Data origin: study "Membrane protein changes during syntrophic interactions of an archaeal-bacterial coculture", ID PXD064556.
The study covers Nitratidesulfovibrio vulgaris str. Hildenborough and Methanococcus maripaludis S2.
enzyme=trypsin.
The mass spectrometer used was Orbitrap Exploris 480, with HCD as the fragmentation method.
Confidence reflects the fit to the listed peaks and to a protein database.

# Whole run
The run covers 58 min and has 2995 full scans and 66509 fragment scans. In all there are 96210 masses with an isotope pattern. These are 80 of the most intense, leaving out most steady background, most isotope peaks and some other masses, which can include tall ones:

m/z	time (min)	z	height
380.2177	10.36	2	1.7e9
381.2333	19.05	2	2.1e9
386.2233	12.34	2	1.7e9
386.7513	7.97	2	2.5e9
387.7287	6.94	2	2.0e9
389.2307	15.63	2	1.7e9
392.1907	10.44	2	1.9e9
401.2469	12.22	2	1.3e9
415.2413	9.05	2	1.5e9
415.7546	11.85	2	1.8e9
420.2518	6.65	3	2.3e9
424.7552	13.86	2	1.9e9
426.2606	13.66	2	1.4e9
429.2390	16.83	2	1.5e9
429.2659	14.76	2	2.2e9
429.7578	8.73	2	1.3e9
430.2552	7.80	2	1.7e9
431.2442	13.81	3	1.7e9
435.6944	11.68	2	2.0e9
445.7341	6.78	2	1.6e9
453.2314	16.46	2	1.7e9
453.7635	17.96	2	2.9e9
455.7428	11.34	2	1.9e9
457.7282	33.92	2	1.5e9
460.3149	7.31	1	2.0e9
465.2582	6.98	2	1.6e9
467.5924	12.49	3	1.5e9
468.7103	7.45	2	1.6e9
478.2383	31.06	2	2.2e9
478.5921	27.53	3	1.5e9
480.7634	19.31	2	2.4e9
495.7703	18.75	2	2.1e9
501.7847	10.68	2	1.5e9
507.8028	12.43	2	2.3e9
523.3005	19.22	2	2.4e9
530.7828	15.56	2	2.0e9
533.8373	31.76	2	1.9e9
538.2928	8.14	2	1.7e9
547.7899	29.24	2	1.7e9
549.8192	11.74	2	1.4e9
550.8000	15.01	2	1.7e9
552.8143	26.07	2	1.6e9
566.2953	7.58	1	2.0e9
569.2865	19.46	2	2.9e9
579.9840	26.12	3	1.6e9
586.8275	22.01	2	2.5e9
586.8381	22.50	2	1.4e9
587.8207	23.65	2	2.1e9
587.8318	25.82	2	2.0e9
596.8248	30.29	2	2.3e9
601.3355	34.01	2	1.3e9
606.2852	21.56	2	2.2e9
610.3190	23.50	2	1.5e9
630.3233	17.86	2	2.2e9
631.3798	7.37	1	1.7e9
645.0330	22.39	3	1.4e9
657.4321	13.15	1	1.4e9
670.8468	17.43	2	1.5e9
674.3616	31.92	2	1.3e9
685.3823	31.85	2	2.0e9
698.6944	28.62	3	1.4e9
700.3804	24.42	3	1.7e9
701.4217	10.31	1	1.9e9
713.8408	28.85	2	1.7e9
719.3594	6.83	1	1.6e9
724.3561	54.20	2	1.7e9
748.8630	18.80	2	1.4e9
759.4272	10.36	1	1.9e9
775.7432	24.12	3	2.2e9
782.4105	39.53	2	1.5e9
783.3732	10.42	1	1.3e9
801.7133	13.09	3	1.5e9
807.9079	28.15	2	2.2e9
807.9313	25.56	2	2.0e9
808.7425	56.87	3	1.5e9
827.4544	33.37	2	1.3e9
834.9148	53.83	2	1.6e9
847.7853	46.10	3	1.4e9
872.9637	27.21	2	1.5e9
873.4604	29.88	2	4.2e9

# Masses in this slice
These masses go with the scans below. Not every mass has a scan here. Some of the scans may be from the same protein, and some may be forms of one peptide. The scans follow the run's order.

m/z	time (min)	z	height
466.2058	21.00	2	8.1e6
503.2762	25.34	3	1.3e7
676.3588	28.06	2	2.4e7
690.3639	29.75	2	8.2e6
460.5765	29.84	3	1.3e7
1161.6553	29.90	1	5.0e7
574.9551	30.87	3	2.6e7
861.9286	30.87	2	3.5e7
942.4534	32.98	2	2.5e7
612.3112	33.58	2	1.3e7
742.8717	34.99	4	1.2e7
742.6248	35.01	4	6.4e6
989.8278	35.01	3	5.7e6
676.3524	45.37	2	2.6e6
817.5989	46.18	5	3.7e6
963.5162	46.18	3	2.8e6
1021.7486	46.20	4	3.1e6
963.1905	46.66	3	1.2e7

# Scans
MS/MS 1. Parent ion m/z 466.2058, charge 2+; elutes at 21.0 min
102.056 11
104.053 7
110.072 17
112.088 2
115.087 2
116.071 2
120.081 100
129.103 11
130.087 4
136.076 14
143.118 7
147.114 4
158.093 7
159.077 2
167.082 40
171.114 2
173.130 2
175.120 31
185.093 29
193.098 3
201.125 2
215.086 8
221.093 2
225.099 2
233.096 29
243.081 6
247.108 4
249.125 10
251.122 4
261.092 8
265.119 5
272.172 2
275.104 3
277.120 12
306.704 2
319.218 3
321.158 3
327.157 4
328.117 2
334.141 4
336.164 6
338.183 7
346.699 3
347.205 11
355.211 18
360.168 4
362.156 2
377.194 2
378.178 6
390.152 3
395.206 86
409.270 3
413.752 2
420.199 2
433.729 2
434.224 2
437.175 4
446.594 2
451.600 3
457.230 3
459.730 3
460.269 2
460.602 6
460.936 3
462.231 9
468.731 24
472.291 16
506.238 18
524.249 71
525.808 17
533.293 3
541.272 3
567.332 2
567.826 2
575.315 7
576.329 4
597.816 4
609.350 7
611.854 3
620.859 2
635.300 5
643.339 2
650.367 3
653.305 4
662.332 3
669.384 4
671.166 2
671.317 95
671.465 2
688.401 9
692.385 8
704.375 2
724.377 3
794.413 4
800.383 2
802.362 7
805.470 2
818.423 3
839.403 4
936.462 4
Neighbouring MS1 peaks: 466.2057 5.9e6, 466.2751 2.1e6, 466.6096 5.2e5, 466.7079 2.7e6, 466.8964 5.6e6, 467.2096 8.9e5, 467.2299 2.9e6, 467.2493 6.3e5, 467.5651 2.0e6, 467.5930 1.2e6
Peak labels: {"175.120": "y1", "338.183": "y2", "395.206": "y3", "524.249": "y4", "671.317": "y5", "336.164": "y5++", "802.362": "y6", "261.092": "b2", "158.093": "y1-NH3", "321.158": "y2-NH3", "377.194": "y3-H2O", "378.178": "y3-NH3", "506.238": "y4-H2O", "653.305": "y5-H2O", "327.157": "y5-H2O++", "243.081": "b2-H2O", "390.152": "b3-H2O", "102.056": "a1", "233.096": "a2", "193.098": "GY-CO internal", "221.093": "GY internal", "249.125": "FE-CO internal", "277.120": "FE internal", "334.141": "FEG internal", "104.053": "immonium M", "112.088": "immonium R-NH3", "120.081": "immonium F", "136.076": "immonium Y"}
Proposed peptide: EMFEGYR
P(correct): 0.99
Protein: Transketolase (tkt, Q728S3, Nitratidesulfovibrio vulgaris)
Likely also present: EYGIPDDHPSLR/3 at m/z 466.90, with y4 472.291, y5 609.350, y6 724.377, y7 839.403, y8 936.462

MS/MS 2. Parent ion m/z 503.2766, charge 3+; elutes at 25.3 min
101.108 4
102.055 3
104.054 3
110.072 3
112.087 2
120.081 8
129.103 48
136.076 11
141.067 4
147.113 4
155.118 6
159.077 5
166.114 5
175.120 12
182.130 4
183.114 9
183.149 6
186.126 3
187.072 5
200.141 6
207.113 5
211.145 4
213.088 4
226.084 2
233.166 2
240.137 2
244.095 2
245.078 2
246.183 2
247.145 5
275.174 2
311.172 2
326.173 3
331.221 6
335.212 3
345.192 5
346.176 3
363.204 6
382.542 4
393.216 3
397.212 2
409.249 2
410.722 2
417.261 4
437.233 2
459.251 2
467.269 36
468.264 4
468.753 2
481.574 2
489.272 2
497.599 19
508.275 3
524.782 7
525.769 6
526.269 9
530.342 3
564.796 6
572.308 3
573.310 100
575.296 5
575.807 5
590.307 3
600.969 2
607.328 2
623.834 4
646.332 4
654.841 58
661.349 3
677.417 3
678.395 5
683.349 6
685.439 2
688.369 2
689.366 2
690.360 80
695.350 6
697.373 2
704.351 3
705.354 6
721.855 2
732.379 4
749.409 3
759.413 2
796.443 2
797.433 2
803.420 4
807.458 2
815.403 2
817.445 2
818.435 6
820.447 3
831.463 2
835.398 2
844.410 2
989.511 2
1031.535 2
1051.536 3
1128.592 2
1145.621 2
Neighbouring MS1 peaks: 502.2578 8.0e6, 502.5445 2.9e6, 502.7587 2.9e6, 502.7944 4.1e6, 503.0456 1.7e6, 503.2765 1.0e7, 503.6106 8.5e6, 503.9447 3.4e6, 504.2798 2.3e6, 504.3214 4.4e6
Peak labels: {"175.120": "y1", "331.221": "y2", "166.114": "y2++", "607.328": "y4", "749.409": "y6", "820.447": "y7", "410.722": "y7++", "467.269": "y8++", "1145.621": "y10", "573.310": "y10++", "382.542": "y10+++", "654.841": "y11++", "690.360": "y12++", "200.141": "b2", "363.204": "b3", "688.369": "b6", "759.413": "b7", "524.782": "b10++", "590.307": "y4-NH3", "661.349": "y5-NH3", "732.379": "y6-NH3", "803.420": "y7-NH3", "1128.592": "y10-NH3", "564.796": "y10-NH3++", "646.332": "y11-NH3++", "182.130": "b2-H2O", "183.114": "b2-NH3", "345.192": "b3-H2O", "346.176": "b3-NH3", "101.108": "a1", "335.212": "a3", "497.599": "prec-NH3+++", "213.088": "PD internal", "326.173": "PDL internal", "397.212": "PDLA internal", "102.055": "immonium E", "112.087": "immonium R-NH3", "120.081": "immonium F", "136.076": "immonium Y"}
Proposed peptide: KAYPDLAAAFERR
P(correct): 0.99
Protein: Transketolase (tkt, Q728S3, Nitratidesulfovibrio vulgaris)

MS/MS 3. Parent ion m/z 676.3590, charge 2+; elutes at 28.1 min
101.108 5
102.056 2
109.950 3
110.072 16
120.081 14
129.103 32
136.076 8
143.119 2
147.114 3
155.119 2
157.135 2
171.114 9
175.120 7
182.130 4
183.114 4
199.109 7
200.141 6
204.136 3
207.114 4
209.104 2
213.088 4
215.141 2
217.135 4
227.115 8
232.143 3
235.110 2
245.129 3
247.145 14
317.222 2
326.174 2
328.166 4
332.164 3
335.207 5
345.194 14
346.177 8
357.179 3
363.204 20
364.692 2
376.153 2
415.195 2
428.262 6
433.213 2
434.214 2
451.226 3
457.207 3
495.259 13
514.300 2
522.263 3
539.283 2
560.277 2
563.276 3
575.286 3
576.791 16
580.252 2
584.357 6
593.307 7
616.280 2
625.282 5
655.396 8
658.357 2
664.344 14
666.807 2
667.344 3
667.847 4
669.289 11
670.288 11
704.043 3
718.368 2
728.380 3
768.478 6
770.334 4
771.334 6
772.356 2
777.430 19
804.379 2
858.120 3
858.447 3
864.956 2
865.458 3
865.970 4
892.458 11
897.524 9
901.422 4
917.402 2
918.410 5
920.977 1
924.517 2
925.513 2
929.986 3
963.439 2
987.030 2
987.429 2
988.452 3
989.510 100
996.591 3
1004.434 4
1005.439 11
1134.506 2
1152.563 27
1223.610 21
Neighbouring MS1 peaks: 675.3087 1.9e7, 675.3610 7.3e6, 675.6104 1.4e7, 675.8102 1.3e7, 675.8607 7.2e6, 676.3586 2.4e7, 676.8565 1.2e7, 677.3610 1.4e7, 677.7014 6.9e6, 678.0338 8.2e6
Relative to scan 2, the neutral mass is about 156.10 Da lighter. The peaks in common include scan 2's b2, b3 and y1. Moved by the same mass, divided by the ion's charge: that scan's y6 to 593.307 (y5 here), y7 to 664.344 (y6 here), y10 to 989.510 (y9 here), y10++ to 495.259 (y9++ here), y11++ to 576.791 (y10++ here).
Peak labels: {"175.120": "y1", "593.307": "y5", "664.344": "y6", "777.430": "y7", "892.458": "y8", "989.510": "y9", "495.259": "y9++", "1152.563": "y10", "576.791": "y10++", "1223.610": "y11", "200.141": "b2", "363.204": "b3", "575.286": "b5", "182.130": "b2-H2O", "183.114": "b2-NH3", "345.194": "b3-H2O", "346.177": "b3-NH3", "101.108": "a1", "335.207": "a3", "667.847": "prec-NH3++", "207.114": "AY-CO internal", "213.088": "PD internal", "235.110": "AY internal", "326.174": "PDL internal", "332.164": "AYP internal", "376.153": "YPD internal", "539.283": "PDLAAA internal", "102.056": "immonium E", "120.081": "immonium F", "136.076": "immonium Y"}
Proposed peptide: KAYPDLAAAFER
P(correct): 0.99
Protein: Transketolase (tkt, Q728S3, Nitratidesulfovibrio vulgaris)
Likely also present: TPFSFTPDTEHA/2 at m/z 675.31, with b2 199.109, y2 227.115, b4 433.213, y4 457.207, y6 669.289, y7 770.334, y8 917.402, y9 1004.434

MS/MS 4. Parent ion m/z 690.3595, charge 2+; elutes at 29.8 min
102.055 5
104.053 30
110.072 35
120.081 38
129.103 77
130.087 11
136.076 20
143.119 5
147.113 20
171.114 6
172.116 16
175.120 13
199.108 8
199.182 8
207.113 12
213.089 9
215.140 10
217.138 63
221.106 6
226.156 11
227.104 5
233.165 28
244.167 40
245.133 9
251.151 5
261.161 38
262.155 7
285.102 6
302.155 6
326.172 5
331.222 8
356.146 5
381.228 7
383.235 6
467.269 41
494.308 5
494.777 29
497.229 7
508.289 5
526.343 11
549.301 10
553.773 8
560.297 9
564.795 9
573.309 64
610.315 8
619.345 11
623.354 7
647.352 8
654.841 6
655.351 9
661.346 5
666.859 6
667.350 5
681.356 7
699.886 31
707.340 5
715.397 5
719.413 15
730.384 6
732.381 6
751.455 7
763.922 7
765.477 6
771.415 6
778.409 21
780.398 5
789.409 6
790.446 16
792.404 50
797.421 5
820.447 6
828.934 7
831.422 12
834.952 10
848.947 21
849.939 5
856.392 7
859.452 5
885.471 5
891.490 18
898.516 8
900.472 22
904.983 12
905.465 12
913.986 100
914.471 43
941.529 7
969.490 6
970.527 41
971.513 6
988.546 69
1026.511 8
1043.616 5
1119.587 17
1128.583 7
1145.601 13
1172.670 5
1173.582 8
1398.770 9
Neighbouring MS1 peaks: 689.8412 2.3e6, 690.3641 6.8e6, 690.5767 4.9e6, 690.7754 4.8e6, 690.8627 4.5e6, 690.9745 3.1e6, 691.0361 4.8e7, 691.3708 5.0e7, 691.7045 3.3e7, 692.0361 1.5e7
Relative to scan 2, the neutral mass is about 128.10 Da lighter. Shared peaks include that scan's y1, y2, y7, y8++, y10, y10++ and y11++.
Peak labels: {"175.120": "y1", "331.222": "y2", "820.447": "y7", "467.269": "y8++", "1145.601": "y10", "573.309": "y10++", "654.841": "y11++", "661.346": "y5-NH3", "732.381": "y6-NH3", "1128.583": "y10-NH3", "564.795": "y10-NH3++", "207.113": "a2", "681.356": "prec-H2O++", "102.055": "immonium E", "120.081": "immonium F", "136.076": "immonium Y"}
Proposed peptide: AYPDLAAAFERR
P(correct): 0.99
Protein: Transketolase (tkt, Q728S3, Nitratidesulfovibrio vulgaris)
Likely also present: MLGIDRGPEGFFKELHPK/3 at m/z 691.04, with y1 147.113, y2 244.167, b2 245.133, b3 302.155, y3 381.228, y4 494.308, y5 623.354, y7 898.516, b9 969.490, b10 1026.511, b11 1173.582

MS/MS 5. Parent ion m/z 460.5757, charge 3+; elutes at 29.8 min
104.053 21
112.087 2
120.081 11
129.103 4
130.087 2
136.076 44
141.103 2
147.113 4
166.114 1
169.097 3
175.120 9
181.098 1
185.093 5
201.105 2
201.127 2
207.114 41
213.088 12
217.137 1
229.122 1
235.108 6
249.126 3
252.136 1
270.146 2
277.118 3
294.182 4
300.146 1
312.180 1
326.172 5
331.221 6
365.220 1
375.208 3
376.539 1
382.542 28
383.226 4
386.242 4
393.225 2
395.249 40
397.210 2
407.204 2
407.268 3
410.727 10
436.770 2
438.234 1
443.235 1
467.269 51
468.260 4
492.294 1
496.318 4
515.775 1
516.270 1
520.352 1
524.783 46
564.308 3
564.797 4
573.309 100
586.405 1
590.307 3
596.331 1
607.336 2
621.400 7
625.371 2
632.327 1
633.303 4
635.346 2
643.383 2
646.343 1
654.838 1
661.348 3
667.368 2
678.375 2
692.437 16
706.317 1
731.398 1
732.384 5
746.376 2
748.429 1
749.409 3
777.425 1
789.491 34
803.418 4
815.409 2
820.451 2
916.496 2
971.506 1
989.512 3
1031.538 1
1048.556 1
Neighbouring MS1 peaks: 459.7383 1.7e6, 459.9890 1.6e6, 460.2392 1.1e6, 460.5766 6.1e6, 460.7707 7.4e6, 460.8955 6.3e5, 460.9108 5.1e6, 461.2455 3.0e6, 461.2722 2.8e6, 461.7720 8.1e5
The same neutral mass as scan 4, at another charge and at about the same time. The peaks in common include scan 4's y1, y2, y7, y8++, y10++ and y11++.
Peak labels: {"175.120": "y1", "331.221": "y2", "166.114": "y2++", "607.336": "y4", "678.375": "y5", "749.409": "y6", "375.208": "y6++", "820.451": "y7", "410.727": "y7++", "467.269": "y8++", "1048.556": "y9", "524.783": "y9++", "573.309": "y10++", "382.542": "y10+++", "654.838": "y11++", "235.108": "b2", "443.235": "y3-NH3", "590.307": "y4-NH3", "661.348": "y5-NH3", "731.398": "y6-H2O", "732.384": "y6-NH3", "803.418": "y7-NH3", "916.496": "y8-NH3", "1031.538": "y9-NH3", "515.775": "y9-H2O++", "516.270": "y9-NH3++", "564.308": "y10-H2O++", "564.797": "y10-NH3++", "207.114": "a2", "185.093": "PD-CO internal", "213.088": "PD internal", "229.122": "DL internal", "249.126": "FE-CO internal", "277.118": "FE internal", "326.172": "PDL internal", "397.210": "PDLA internal", "112.087": "immonium R-NH3", "120.081": "immonium F", "136.076": "immonium Y"}
Proposed peptide: AYPDLAAAFERR
P(correct): 0.99
Protein: Transketolase (tkt, Q728S3, Nitratidesulfovibrio vulgaris)
Likely also present: MPATILFK/2 at m/z 460.77, with y1 147.113, y2 294.182, y3 407.268, y4 520.352, y5 621.400, y6 692.437, y7 789.491

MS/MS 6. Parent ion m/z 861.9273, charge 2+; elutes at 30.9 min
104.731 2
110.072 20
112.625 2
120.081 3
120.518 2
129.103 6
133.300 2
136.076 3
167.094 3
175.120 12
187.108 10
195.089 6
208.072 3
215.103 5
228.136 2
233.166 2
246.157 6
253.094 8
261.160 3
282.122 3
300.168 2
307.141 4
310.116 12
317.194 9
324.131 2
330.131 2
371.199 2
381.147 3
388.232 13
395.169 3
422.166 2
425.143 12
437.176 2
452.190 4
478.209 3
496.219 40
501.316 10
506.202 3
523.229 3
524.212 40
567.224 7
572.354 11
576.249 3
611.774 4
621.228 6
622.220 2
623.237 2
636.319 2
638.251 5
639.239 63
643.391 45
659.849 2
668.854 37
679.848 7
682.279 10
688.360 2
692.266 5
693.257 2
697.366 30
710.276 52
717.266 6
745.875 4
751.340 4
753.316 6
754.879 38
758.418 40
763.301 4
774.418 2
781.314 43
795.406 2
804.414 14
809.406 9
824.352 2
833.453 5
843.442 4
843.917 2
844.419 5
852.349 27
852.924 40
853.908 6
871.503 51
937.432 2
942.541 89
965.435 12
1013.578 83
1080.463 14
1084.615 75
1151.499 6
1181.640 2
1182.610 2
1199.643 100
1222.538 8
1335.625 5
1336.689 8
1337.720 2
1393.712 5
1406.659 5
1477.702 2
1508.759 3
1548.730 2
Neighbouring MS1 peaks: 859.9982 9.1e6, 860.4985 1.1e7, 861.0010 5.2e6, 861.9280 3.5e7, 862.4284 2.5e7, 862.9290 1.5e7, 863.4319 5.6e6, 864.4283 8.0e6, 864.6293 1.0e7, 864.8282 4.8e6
Peak labels: {"175.120": "y1", "246.157": "y2", "317.194": "y3", "388.232": "y4", "501.316": "y5", "572.354": "y6", "643.391": "y7", "758.418": "y8", "871.503": "y9", "942.541": "y10", "1013.578": "y11", "1084.615": "y12", "1199.643": "y13", "668.854": "y14++", "1393.712": "y15", "697.366": "y15++", "1508.759": "y16", "754.879": "y16++", "804.414": "y17++", "215.103": "b2", "330.131": "b3", "524.212": "b5", "639.239": "b6", "710.276": "b7", "781.314": "b8", "852.349": "b9", "965.435": "b10", "1080.463": "b11", "1151.499": "b12", "576.249": "b12++", "1222.538": "b13", "611.774": "b13++", "1335.625": "b14", "1406.659": "b15", "1477.702": "b16", "1548.730": "b17", "300.168": "y3-NH3", "1181.640": "y13-H2O", "1182.610": "y13-NH3", "659.849": "y14-H2O++", "688.360": "y15-H2O++", "745.875": "y16-H2O++", "795.406": "y17-H2O++", "506.202": "b5-H2O", "621.228": "b6-H2O", "692.266": "b7-H2O", "763.301": "b8-H2O", "187.108": "a2", "496.219": "a5", "682.279": "a7", "753.316": "a8", "824.352": "a9", "852.924": "prec-H2O++", "167.094": "GH-CO internal", "195.089": "GH internal", "253.094": "HD internal", "310.116": "DGH internal", "324.131": "HDA internal", "395.169": "HDAA internal", "425.143": "DGHD internal", "110.072": "immonium H"}
Proposed peptide: DVDGHDAAALDAALAAAR
P(correct): 0.99
Protein: Transketolase (tkt, Q728S3, Nitratidesulfovibrio vulgaris)

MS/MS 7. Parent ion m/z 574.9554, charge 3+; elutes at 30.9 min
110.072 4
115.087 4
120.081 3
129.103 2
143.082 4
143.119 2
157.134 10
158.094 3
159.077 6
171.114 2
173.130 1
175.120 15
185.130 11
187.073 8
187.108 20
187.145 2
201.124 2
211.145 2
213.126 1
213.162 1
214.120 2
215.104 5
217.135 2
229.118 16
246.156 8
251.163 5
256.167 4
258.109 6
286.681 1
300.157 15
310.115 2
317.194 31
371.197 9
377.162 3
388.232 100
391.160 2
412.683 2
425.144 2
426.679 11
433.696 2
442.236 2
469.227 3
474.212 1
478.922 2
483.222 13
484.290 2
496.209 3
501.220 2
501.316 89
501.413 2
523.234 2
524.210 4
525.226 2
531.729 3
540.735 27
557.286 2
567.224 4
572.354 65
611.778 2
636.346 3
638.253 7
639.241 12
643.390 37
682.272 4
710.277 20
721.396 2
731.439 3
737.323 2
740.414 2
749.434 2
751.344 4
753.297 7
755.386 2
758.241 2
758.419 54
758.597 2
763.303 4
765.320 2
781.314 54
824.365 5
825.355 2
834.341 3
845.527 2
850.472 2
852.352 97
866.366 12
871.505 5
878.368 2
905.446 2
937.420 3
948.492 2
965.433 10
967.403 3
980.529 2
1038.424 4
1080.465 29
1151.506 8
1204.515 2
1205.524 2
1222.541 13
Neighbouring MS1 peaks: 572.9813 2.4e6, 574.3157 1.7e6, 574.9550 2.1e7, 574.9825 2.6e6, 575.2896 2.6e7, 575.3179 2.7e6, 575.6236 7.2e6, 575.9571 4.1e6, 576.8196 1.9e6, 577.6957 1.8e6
Same neutral mass as scan 6, at another charge and at about the same time. Recurring here: scan 6's y2, y3, y4, y5, y6, y7, y8 and y9.
Peak labels: {"175.120": "y1", "246.156": "y2", "317.194": "y3", "388.232": "y4", "501.316": "y5", "251.163": "y5++", "572.354": "y6", "286.681": "y6++", "643.390": "y7", "758.419": "y8", "871.505": "y9", "215.104": "b2", "524.210": "b5", "639.241": "b6", "710.277": "b7", "781.314": "b8", "391.160": "b8++", "852.352": "b9", "426.679": "b9++", "965.433": "b10", "483.222": "b10++", "1080.465": "b11", "540.735": "b11++", "1151.506": "b12", "1222.541": "b13", "611.778": "b13++", "158.094": "y1-NH3", "484.290": "y5-NH3", "740.414": "y8-H2O", "763.303": "b8-H2O", "834.341": "b9-H2O", "474.212": "b10-H2O++", "531.729": "b11-H2O++", "187.108": "a2", "115.087": "AA-CO internal", "143.082": "AA internal", "157.134": "AL-CO internal", "159.077": "DA-CO internal", "185.130": "AL internal", "187.073": "DA internal", "201.124": "LD-CO internal", "214.120": "AAA internal", "229.118": "LD internal", "256.167": "AAL internal", "258.109": "DAA internal", "300.157": "ALD internal", "310.115": "DGH internal", "371.197": "AALD internal", "425.144": "DGHD internal", "110.072": "immonium H"}
Proposed peptide: DVDGHDAAALDAALAAAR
P(correct): 0.99
Protein: Transketolase (tkt, Q728S3, Nitratidesulfovibrio vulgaris)

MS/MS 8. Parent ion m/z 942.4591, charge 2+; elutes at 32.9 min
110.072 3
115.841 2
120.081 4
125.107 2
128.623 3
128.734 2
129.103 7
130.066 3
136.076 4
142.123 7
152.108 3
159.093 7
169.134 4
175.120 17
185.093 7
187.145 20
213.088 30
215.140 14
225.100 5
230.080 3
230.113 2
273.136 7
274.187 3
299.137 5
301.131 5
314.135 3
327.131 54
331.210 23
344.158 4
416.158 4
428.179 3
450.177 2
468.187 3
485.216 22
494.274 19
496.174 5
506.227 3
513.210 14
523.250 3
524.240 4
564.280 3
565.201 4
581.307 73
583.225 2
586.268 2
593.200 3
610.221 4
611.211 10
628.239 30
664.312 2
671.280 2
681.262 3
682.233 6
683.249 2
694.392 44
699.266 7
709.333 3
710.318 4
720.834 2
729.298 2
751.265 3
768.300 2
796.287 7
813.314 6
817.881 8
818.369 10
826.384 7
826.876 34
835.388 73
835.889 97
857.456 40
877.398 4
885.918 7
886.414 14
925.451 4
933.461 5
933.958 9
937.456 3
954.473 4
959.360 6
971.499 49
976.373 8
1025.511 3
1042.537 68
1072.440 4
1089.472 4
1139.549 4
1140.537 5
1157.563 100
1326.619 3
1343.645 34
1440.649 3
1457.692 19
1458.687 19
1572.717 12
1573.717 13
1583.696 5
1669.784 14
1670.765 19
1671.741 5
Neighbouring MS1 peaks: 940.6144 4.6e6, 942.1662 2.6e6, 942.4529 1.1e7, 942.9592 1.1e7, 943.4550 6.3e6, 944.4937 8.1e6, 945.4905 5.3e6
Peak labels: {"175.120": "y1", "274.187": "y2", "331.210": "y3", "494.274": "y4", "581.307": "y5", "694.392": "y6", "857.456": "y7", "971.499": "y8", "1042.537": "y9", "1157.563": "y10", "1343.645": "y11", "1457.692": "y12", "1572.717": "y13", "835.388": "y14++", "885.918": "y15++", "215.140": "b2", "564.280": "y5-NH3", "954.473": "y8-NH3", "1025.511": "y9-NH3", "1139.549": "y10-H2O", "1140.537": "y10-NH3", "1326.619": "y11-NH3", "1440.649": "y12-NH3", "720.834": "y12-NH3++", "826.384": "y14-H2O++", "826.876": "y14-NH3++", "877.398": "y15-NH3++", "523.250": "b5-H2O", "524.240": "b5-NH3", "709.333": "b6-H2O", "710.318": "b6-NH3", "187.145": "a2", "185.093": "PD-CO internal", "213.088": "PD internal", "230.080": "DN internal", "273.136": "NW-CO internal", "301.131": "NW internal", "314.135": "TPD internal", "327.131": "PDN internal", "416.158": "DNW internal", "428.179": "TPDN internal", "513.210": "PDNW internal", "628.239": "PDNWD internal", "136.076": "immonium Y", "159.093": "immonium W", "835.889": "y14++ iso1", "886.414": "y15++ iso1", "1458.687": "y12 iso1", "1573.717": "y13 iso1"}
Proposed peptide: LTPDNWDANYISYGVR
P(correct): 0.99
Protein: Transketolase (tkt, Q728S3, Nitratidesulfovibrio vulgaris)

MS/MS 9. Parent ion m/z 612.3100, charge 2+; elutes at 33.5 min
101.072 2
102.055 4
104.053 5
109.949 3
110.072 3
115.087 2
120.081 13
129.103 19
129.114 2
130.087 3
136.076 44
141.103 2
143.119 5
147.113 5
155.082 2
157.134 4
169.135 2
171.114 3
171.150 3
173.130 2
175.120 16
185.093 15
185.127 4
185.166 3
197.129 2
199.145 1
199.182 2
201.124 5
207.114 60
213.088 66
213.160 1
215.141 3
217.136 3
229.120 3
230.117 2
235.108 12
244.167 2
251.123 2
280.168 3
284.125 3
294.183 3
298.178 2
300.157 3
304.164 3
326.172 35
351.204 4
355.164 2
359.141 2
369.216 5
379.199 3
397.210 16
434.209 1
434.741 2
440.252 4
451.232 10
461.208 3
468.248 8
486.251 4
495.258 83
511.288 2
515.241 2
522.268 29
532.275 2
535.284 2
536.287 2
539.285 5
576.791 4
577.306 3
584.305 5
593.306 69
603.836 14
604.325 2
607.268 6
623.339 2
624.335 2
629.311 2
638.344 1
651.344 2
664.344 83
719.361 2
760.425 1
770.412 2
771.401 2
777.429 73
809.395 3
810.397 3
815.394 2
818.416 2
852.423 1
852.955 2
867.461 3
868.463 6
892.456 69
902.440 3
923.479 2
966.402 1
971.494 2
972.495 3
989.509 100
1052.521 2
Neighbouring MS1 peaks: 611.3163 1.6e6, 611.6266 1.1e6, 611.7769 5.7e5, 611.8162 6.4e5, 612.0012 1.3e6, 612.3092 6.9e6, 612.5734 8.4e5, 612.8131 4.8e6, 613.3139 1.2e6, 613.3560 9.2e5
Compared with scan 3, this peptide measures about 128.10 Da lighter. Shared peaks include scan 3's y1, y5, y6, y7, y8, y9, y9++ and y10++. Moved by the same mass: that scan's b3 to 235.108 (b2 here).
Peak labels: {"175.120": "y1", "304.164": "y2", "451.232": "y3", "522.268": "y4", "593.306": "y5", "664.344": "y6", "777.429": "y7", "892.456": "y8", "989.509": "y9", "495.258": "y9++", "576.791": "y10++", "235.108": "b2", "434.209": "y3-NH3", "971.494": "y9-H2O", "486.251": "y9-H2O++", "902.440": "b9-H2O", "207.114": "a2", "157.134": "LA-CO internal", "185.093": "PD-CO internal", "185.127": "LA internal", "201.124": "DL-CO internal", "213.088": "PD internal", "229.120": "DL internal", "300.157": "DLA internal", "326.172": "PDL internal", "397.210": "PDLA internal", "468.248": "PDLAA internal", "539.285": "PDLAAA internal", "102.055": "immonium E", "120.081": "immonium F", "129.114": "immonium R", "136.076": "immonium Y"}
Proposed peptide: AYPDLAAAFER
P(correct): 0.99
Protein: Transketolase (tkt, Q728S3, Nitratidesulfovibrio vulgaris)

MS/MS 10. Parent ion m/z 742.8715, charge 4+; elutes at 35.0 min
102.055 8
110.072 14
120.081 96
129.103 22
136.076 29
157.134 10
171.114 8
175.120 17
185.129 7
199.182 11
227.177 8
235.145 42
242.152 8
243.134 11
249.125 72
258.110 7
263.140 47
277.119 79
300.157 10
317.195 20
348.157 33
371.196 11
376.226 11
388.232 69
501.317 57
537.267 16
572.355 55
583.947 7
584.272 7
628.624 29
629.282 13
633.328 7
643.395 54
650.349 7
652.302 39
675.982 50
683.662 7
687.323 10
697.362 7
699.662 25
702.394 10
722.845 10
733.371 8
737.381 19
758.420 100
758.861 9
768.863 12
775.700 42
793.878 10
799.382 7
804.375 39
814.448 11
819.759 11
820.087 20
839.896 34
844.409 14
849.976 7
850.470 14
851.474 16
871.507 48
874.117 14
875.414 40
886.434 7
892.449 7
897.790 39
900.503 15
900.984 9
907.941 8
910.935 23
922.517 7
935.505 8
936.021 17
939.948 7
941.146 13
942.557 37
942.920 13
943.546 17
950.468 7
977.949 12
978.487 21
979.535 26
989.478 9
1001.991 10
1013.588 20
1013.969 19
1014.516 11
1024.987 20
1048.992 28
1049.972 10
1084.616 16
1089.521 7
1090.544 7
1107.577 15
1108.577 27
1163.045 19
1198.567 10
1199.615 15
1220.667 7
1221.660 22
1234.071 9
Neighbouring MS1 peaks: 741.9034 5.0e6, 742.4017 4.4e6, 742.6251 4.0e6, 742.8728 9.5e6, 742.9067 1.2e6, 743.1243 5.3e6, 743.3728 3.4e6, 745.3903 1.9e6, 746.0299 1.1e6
Peak labels: {"175.120": "y1", "317.195": "y3", "388.232": "y4", "501.317": "y5", "572.355": "y6", "643.395": "y7", "758.420": "y8", "871.507": "y9", "1013.588": "y11", "1084.616": "y12", "697.362": "y15++", "1107.577": "y22++", "819.759": "y24+++", "874.117": "y25+++", "897.790": "y26+++", "277.119": "b2", "348.157": "b3", "1089.521": "b9", "628.624": "b16+++", "977.949": "b17++", "652.302": "b17+++", "675.982": "b18+++", "1048.992": "b19++", "699.662": "b19+++", "1163.045": "b21++", "775.700": "b21+++", "1198.567": "b22++", "799.382": "b22+++", "1234.071": "b23++", "371.196": "y8-NH3++", "249.125": "a2", "157.134": "AL-CO internal", "185.129": "AL internal", "258.110": "DAA internal", "300.157": "ALD internal", "102.055": "immonium E", "110.072": "immonium H", "120.081": "immonium F", "136.076": "immonium Y", "820.087": "y24+++ iso1"}
Proposed peptide: FEAYGWHVVRDVDGHDAAALDAALAAAR via the M+1 peak
P(correct): 0.99
Protein: Transketolase (tkt, Q728S3, Nitratidesulfovibrio vulgaris)

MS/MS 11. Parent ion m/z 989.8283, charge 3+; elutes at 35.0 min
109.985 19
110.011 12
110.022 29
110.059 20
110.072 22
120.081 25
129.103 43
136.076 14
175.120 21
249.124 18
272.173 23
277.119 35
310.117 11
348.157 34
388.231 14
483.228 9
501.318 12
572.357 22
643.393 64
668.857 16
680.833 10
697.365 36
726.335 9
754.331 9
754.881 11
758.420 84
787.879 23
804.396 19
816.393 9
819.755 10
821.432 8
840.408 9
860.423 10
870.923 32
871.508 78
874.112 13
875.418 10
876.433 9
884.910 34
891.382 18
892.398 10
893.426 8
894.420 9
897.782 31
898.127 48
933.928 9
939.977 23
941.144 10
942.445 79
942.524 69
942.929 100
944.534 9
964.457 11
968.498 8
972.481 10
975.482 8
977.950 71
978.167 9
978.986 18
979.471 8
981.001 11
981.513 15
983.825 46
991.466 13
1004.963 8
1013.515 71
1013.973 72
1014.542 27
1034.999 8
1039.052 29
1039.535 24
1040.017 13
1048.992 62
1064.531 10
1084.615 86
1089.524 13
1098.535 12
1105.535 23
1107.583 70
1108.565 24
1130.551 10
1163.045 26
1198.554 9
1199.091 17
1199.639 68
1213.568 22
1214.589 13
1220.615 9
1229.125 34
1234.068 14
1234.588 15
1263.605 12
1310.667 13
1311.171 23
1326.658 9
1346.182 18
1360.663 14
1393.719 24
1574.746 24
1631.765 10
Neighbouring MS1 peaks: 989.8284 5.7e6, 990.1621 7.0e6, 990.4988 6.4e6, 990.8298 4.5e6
Relative to scan 7, the neutral mass is about 1244.62 Da heavier. The peaks in common include scan 7's y1, y4, y5, y6, y7, y8 and y9. Shifted by that mass, divided by the ion's charge: that scan's b9++ to 1048.992 (b19++ here), b10++ to 1105.535 (b20++ here), b11++ to 1163.045 (b21++ here), b13++ to 1234.068 (b23++ here).
Peak labels: {"175.120": "y1", "388.231": "y4", "501.318": "y5", "572.357": "y6", "643.393": "y7", "758.420": "y8", "871.508": "y9", "942.524": "y10", "1084.615": "y12", "1199.639": "y13", "668.857": "y14++", "1393.719": "y15", "697.365": "y15++", "754.881": "y16++", "939.977": "y19++", "1039.052": "y21++", "1107.583": "y22++", "1229.125": "y24++", "1310.667": "y25++", "874.112": "y25+++", "1346.182": "y26++", "277.119": "b2", "348.157": "b3", "754.331": "b6", "891.382": "b7", "1089.524": "b9", "1360.663": "b11", "680.833": "b11++", "1574.746": "b13", "787.879": "b13++", "1631.765": "b14", "816.393": "b14++", "884.910": "b15++", "942.445": "b16++", "977.950": "b17++", "1048.992": "b19++", "1105.535": "b20++", "1163.045": "b21++", "1198.554": "b22++", "1234.068": "b23++", "981.001": "y20-NH3++", "1220.615": "y24-NH3++", "933.928": "b16-NH3++", "1004.963": "b18-NH3++", "249.124": "a2", "983.825": "prec-H2O+++", "310.117": "DGH internal", "110.072": "immonium H", "120.081": "immonium F", "136.076": "immonium Y", "1311.171": "y25++ iso1"}
Proposed peptide: FEAYGWHVVRDVDGHDAAALDAALAAAR
P(correct): 0.99
Protein: Transketolase (tkt, Q728S3, Nitratidesulfovibrio vulgaris)

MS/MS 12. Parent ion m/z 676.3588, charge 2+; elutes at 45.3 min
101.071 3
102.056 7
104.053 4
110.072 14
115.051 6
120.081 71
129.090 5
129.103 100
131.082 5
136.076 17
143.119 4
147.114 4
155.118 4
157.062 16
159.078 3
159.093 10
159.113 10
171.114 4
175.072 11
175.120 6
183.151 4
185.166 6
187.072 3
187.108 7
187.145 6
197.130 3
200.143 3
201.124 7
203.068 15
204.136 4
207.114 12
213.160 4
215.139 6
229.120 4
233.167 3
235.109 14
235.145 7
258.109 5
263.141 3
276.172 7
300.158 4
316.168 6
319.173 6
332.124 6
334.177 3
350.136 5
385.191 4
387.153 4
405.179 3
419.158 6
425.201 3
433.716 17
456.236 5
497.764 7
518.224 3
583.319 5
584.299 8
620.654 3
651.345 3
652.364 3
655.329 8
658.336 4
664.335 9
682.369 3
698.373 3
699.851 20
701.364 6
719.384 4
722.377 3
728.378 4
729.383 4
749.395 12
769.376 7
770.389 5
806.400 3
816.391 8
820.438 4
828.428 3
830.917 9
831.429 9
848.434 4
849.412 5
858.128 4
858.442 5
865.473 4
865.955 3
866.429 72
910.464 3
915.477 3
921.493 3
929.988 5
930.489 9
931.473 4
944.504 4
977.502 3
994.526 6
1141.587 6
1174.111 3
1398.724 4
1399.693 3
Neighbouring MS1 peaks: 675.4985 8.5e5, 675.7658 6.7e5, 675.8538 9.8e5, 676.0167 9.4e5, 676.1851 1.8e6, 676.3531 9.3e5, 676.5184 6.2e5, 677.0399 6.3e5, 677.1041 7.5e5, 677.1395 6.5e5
The same precursor as scan 3, but 17 min later. The peaks in common include scan 3's b2, y1 and y6.
Peak labels: {"175.120": "y1", "664.335": "y6", "200.143": "b2", "102.056": "immonium E", "120.081": "immonium F", "136.076": "immonium Y"}
Proposed peptide: KAYPDLAAAFER
P(correct): 0.80
Next best: something unlisted (prob. 0.20)
Protein: Transketolase (tkt, Q728S3, Nitratidesulfovibrio vulgaris), if the peptide is right

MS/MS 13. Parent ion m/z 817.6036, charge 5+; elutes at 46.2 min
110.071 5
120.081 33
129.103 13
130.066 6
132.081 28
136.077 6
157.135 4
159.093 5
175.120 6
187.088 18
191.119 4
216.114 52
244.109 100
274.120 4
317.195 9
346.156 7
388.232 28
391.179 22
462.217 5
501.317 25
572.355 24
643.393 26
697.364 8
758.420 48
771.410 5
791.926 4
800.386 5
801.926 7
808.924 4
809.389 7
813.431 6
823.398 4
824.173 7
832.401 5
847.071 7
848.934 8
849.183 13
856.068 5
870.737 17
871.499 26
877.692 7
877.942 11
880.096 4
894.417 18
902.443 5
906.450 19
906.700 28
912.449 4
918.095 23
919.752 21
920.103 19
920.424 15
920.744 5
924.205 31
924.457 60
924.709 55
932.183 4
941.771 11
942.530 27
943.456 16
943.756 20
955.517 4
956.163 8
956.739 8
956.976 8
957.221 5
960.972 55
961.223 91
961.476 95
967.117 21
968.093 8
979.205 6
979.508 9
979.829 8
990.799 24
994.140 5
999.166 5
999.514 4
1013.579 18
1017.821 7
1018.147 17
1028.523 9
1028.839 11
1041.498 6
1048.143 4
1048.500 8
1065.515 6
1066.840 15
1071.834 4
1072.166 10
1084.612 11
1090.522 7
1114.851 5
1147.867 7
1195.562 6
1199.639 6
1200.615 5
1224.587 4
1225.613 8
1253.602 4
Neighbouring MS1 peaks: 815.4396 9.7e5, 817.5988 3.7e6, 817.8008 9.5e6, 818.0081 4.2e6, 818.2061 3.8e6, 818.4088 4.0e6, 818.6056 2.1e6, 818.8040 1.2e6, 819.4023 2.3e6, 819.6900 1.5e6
Against scan 11, this peptide measures about 1116.52 Da heavier. Shared peaks include scan 11's y5, y6, y7, y8, y9, y12, y13 and y15++.
Peak labels: {"175.120": "y1", "317.195": "y3", "388.232": "y4", "501.317": "y5", "572.355": "y6", "643.393": "y7", "758.420": "y8", "871.499": "y9", "1013.579": "y11", "1084.612": "y12", "1199.639": "y13", "697.364": "y15++", "1200.615": "y23++", "244.109": "b2", "391.179": "b3", "462.217": "b4", "1048.143": "b28+++", "1071.834": "b29+++", "1147.867": "b31+++", "216.114": "a2", "110.071": "immonium H", "120.081": "immonium F", "136.077": "immonium Y", "159.093": "immonium W", "1072.166": "b29+++ iso1"}
Proposed peptide: GWFADDTPARFEAYGWHVVRDVDGHDAAALDAALAAAR
P(correct): 0.90
Protein: Transketolase (tkt, Q728S3, Nitratidesulfovibrio vulgaris)

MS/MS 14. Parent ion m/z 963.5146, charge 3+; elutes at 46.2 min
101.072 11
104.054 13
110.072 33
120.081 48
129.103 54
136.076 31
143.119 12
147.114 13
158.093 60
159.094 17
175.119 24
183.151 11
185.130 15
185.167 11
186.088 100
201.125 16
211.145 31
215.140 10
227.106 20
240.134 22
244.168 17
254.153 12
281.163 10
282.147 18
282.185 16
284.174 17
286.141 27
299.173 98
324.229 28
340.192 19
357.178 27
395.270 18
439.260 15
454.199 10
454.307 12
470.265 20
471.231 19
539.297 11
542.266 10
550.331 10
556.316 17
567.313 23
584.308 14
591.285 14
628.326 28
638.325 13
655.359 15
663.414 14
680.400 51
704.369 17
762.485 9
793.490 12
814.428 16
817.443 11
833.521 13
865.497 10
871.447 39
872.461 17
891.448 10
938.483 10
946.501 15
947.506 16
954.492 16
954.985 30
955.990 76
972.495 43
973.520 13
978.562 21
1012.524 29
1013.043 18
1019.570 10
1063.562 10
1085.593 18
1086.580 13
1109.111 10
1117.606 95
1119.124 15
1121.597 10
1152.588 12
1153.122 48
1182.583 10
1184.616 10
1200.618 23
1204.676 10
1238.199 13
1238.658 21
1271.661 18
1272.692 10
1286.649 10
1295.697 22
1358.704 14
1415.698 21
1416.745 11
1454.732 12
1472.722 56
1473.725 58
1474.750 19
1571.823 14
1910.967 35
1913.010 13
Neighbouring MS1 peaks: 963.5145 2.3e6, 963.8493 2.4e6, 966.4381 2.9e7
Peak labels: {"147.114": "y1", "284.174": "y2", "628.326": "y5", "814.428": "y7", "871.447": "y8", "972.495": "y9", "1085.593": "y10", "1200.618": "y11", "1271.661": "y12", "1415.698": "y14", "1472.722": "y15", "1910.967": "y19", "955.990": "y19++", "1012.524": "y20++", "1117.606": "y22++", "1153.122": "y23++", "1295.697": "y26++", "186.088": "b2", "299.173": "b3", "471.231": "b5", "584.308": "b6", "865.497": "b9", "978.562": "b10", "1204.676": "b12", "129.103": "y1-H2O", "954.492": "y9-H2O", "1182.583": "y11-H2O", "1454.732": "y15-H2O", "281.163": "b3-H2O", "282.147": "b3-NH3", "454.199": "b5-NH3", "638.325": "b7-NH3", "158.093": "a2", "556.316": "a6", "183.151": "PL-CO internal", "185.130": "AL internal", "211.145": "PL internal", "215.140": "LT internal", "227.106": "PE internal", "282.185": "IAP internal", "286.141": "LN(deam)G internal", "324.229": "PLL internal", "340.192": "LPE internal", "357.178": "ALN(deam)G internal", "395.270": "IAPL internal", "439.260": "PELV internal", "550.331": "PLLPE internal", "663.414": "PLLPEL internal", "110.072": "immonium H", "159.094": "immonium W", "1473.725": "y15 iso1"}
Proposed peptide: NALN(deam)GIAPLLPELVGGSADLTGSVGTWHK
P(correct): 0.90
Protein: Transketolase (tkt, Q728S3, Nitratidesulfovibrio vulgaris)

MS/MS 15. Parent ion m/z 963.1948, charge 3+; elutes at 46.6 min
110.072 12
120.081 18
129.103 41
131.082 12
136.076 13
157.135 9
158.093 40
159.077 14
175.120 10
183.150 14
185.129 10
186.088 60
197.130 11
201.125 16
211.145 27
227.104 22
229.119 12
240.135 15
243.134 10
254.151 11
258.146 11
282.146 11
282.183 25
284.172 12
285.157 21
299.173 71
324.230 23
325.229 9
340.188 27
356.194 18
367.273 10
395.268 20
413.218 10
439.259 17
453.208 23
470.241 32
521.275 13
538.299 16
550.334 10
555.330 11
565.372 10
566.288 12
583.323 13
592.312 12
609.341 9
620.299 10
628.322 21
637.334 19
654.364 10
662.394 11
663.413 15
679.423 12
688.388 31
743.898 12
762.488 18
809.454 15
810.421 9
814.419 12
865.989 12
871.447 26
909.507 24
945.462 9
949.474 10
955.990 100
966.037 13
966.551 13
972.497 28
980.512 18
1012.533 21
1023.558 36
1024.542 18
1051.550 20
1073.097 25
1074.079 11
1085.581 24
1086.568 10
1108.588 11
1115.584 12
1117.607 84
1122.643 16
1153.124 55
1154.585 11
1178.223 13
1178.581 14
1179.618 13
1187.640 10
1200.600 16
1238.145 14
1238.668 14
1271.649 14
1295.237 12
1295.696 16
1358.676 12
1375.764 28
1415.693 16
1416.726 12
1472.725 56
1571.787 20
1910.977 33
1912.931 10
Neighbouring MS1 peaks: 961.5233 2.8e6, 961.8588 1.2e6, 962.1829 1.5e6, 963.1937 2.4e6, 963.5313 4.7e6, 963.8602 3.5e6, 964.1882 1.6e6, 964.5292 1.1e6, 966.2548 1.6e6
Relative to scan 14, the neutral mass is about 0.96 Da lighter. Recurring here: scan 14's y12, y14, y15, y19, y19++, y20++, y22++ and y23++.
Peak labels: {"284.172": "y2", "628.322": "y5", "814.419": "y7", "871.447": "y8", "972.497": "y9", "1085.581": "y10", "1200.600": "y11", "1271.649": "y12", "1358.676": "y13", "1415.693": "y14", "1472.725": "y15", "1571.787": "y16", "1910.977": "y19", "955.990": "y19++", "1012.533": "y20++", "1117.607": "y22++", "1153.124": "y23++", "186.088": "b2", "299.173": "b3", "413.218": "b4", "470.241": "b5", "583.323": "b6", "654.364": "b7", "129.103": "y1-H2O", "1108.588": "y22-H2O++", "282.146": "b3-NH3", "453.208": "b5-NH3", "566.288": "b6-NH3", "637.334": "b7-NH3", "158.093": "a2", "555.330": "a6", "131.082": "SA-CO internal", "157.135": "AL-CO internal", "159.077": "SA internal", "183.150": "PL-CO internal", "185.129": "AL internal", "201.125": "DL-CO internal", "211.145": "PL internal", "227.104": "PE internal", "229.119": "DL internal", "240.135": "VGT-H2O internal", "243.134": "EL internal", "258.146": "VGT internal", "282.183": "IAP internal", "285.157": "LNG internal", "324.230": "PLL internal", "340.188": "LPE internal", "356.194": "ALNG internal", "395.268": "IAPL internal", "439.259": "PELV internal", "663.413": "PLLPEL internal", "110.072": "immonium H"}
Proposed peptide: NALNGIAPLLPELVGGSADLTGSVGTWHK
P(correct): 0.90
Protein: Transketolase (tkt, Q728S3, Nitratidesulfovibrio vulgaris)

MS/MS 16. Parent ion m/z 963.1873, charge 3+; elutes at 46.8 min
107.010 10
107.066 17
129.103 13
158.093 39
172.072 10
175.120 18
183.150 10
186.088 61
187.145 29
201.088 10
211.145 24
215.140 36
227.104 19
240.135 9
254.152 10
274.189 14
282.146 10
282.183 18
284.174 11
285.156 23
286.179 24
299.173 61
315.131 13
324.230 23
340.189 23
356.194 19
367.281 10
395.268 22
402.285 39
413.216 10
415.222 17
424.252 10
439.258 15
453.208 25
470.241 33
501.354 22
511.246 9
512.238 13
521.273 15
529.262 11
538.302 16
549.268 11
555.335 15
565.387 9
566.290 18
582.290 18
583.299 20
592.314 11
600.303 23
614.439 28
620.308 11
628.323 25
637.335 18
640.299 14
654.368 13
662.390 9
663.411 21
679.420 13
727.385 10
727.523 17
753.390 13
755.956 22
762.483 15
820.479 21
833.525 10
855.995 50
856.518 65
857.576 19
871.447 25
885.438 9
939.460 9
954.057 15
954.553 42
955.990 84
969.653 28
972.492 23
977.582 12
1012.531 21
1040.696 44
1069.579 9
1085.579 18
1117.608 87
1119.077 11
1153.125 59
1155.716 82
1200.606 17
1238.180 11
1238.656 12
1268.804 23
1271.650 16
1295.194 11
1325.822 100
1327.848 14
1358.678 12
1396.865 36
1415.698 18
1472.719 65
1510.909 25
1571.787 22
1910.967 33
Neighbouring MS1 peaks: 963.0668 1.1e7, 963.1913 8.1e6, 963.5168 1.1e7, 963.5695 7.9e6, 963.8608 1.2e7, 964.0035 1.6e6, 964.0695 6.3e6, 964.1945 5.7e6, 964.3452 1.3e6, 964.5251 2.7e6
The same precursor as scan 15 and at about the same time. Shared peaks include that scan's y14, y15, y16, y19, y19++, y20++, y22++ and y23++.
Peak labels: {"284.174": "y2", "628.323": "y5", "727.385": "y6", "871.447": "y8", "972.492": "y9", "1085.579": "y10", "1200.606": "y11", "1271.650": "y12", "1358.678": "y13", "1415.698": "y14", "1472.719": "y15", "1571.787": "y16", "1910.967": "y19", "955.990": "y19++", "1012.531": "y20++", "1117.608": "y22++", "1153.125": "y23++", "1238.180": "y25++", "1295.194": "y26++", "186.088": "b2", "299.173": "b3", "413.216": "b4", "470.241": "b5", "977.582": "b10", "129.103": "y1-H2O", "282.146": "b3-NH3", "453.208": "b5-NH3", "637.335": "b7-NH3", "158.093": "a2", "282.183": "IAP internal", "285.156": "LNG internal", "324.230": "PLL internal", "340.189": "LPE internal", "356.194": "ALNG internal", "395.268": "IAPL internal", "439.258": "PELV internal", "663.411": "PLLPEL internal"}
Proposed peptide: NALNGIAPLLPELVGGSADLTGSVGTWHK
P(correct): 0.99
Protein: Transketolase (tkt, Q728S3, Nitratidesulfovibrio vulgaris)
Likely also present: TLAENAGLDAIEILVKVR/2 at m/z 963.07, with y1 175.120, b2 215.140, y2 274.189, b3 286.179, y3 402.285, b4 415.222, y4 501.354, b5 529.262, b6 600.303, y5 614.439, y6 727.523, b9 885.438, y8 969.653, y10 1155.716, y11 1268.804, y12 1325.822, y13 1396.865, y14 1510.909

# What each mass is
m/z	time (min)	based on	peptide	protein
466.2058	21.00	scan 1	EMFEGYR	tkt
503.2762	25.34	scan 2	KAYPDLAAAFERR	tkt
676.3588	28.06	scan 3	KAYPDLAAAFER	tkt
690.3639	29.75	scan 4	AYPDLAAAFERR	tkt
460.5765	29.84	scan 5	AYPDLAAAFERR	tkt
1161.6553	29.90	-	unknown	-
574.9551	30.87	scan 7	DVDGHDAAALDAALAAAR	tkt
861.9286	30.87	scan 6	DVDGHDAAALDAALAAAR	tkt
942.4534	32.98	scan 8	LTPDNWDANYISYGVR	tkt
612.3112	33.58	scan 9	AYPDLAAAFER	tkt
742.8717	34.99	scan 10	FEAYGWHVVRDVDGHDAAALDAALAAAR via the M+1 peak	tkt
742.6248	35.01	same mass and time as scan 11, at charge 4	FEAYGWHVVRDVDGHDAAALDAALAAAR	tkt
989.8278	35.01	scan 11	FEAYGWHVVRDVDGHDAAALDAALAAAR	tkt
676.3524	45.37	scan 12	KAYPDLAAAFER (uncertain)	tkt, if the peptide is right
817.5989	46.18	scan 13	GWFADDTPARFEAYGWHVVRDVDGHDAAALDAALAAAR	tkt
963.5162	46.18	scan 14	NALN(deam)GIAPLLPELVGGSADLTGSVGTWHK	tkt
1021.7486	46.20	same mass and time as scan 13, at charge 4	GWFADDTPARFEAYGWHVVRDVDGHDAAALDAALAAAR	tkt
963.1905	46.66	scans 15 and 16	NALNGIAPLLPELVGGSADLTGSVGTWHK	tkt

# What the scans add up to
- Scans 1, 2, 3, 4, 5, 6, 7, 8, 9, 10, 11, 13, 14, 15 and 16: 10 peptides of Transketolase (tkt, Q728S3, Nitratidesulfovibrio vulgaris). These scans cover residues 195-232, 309-328, 363-391 and 396-411 of its 664 residues. Scan 12 may belong here too.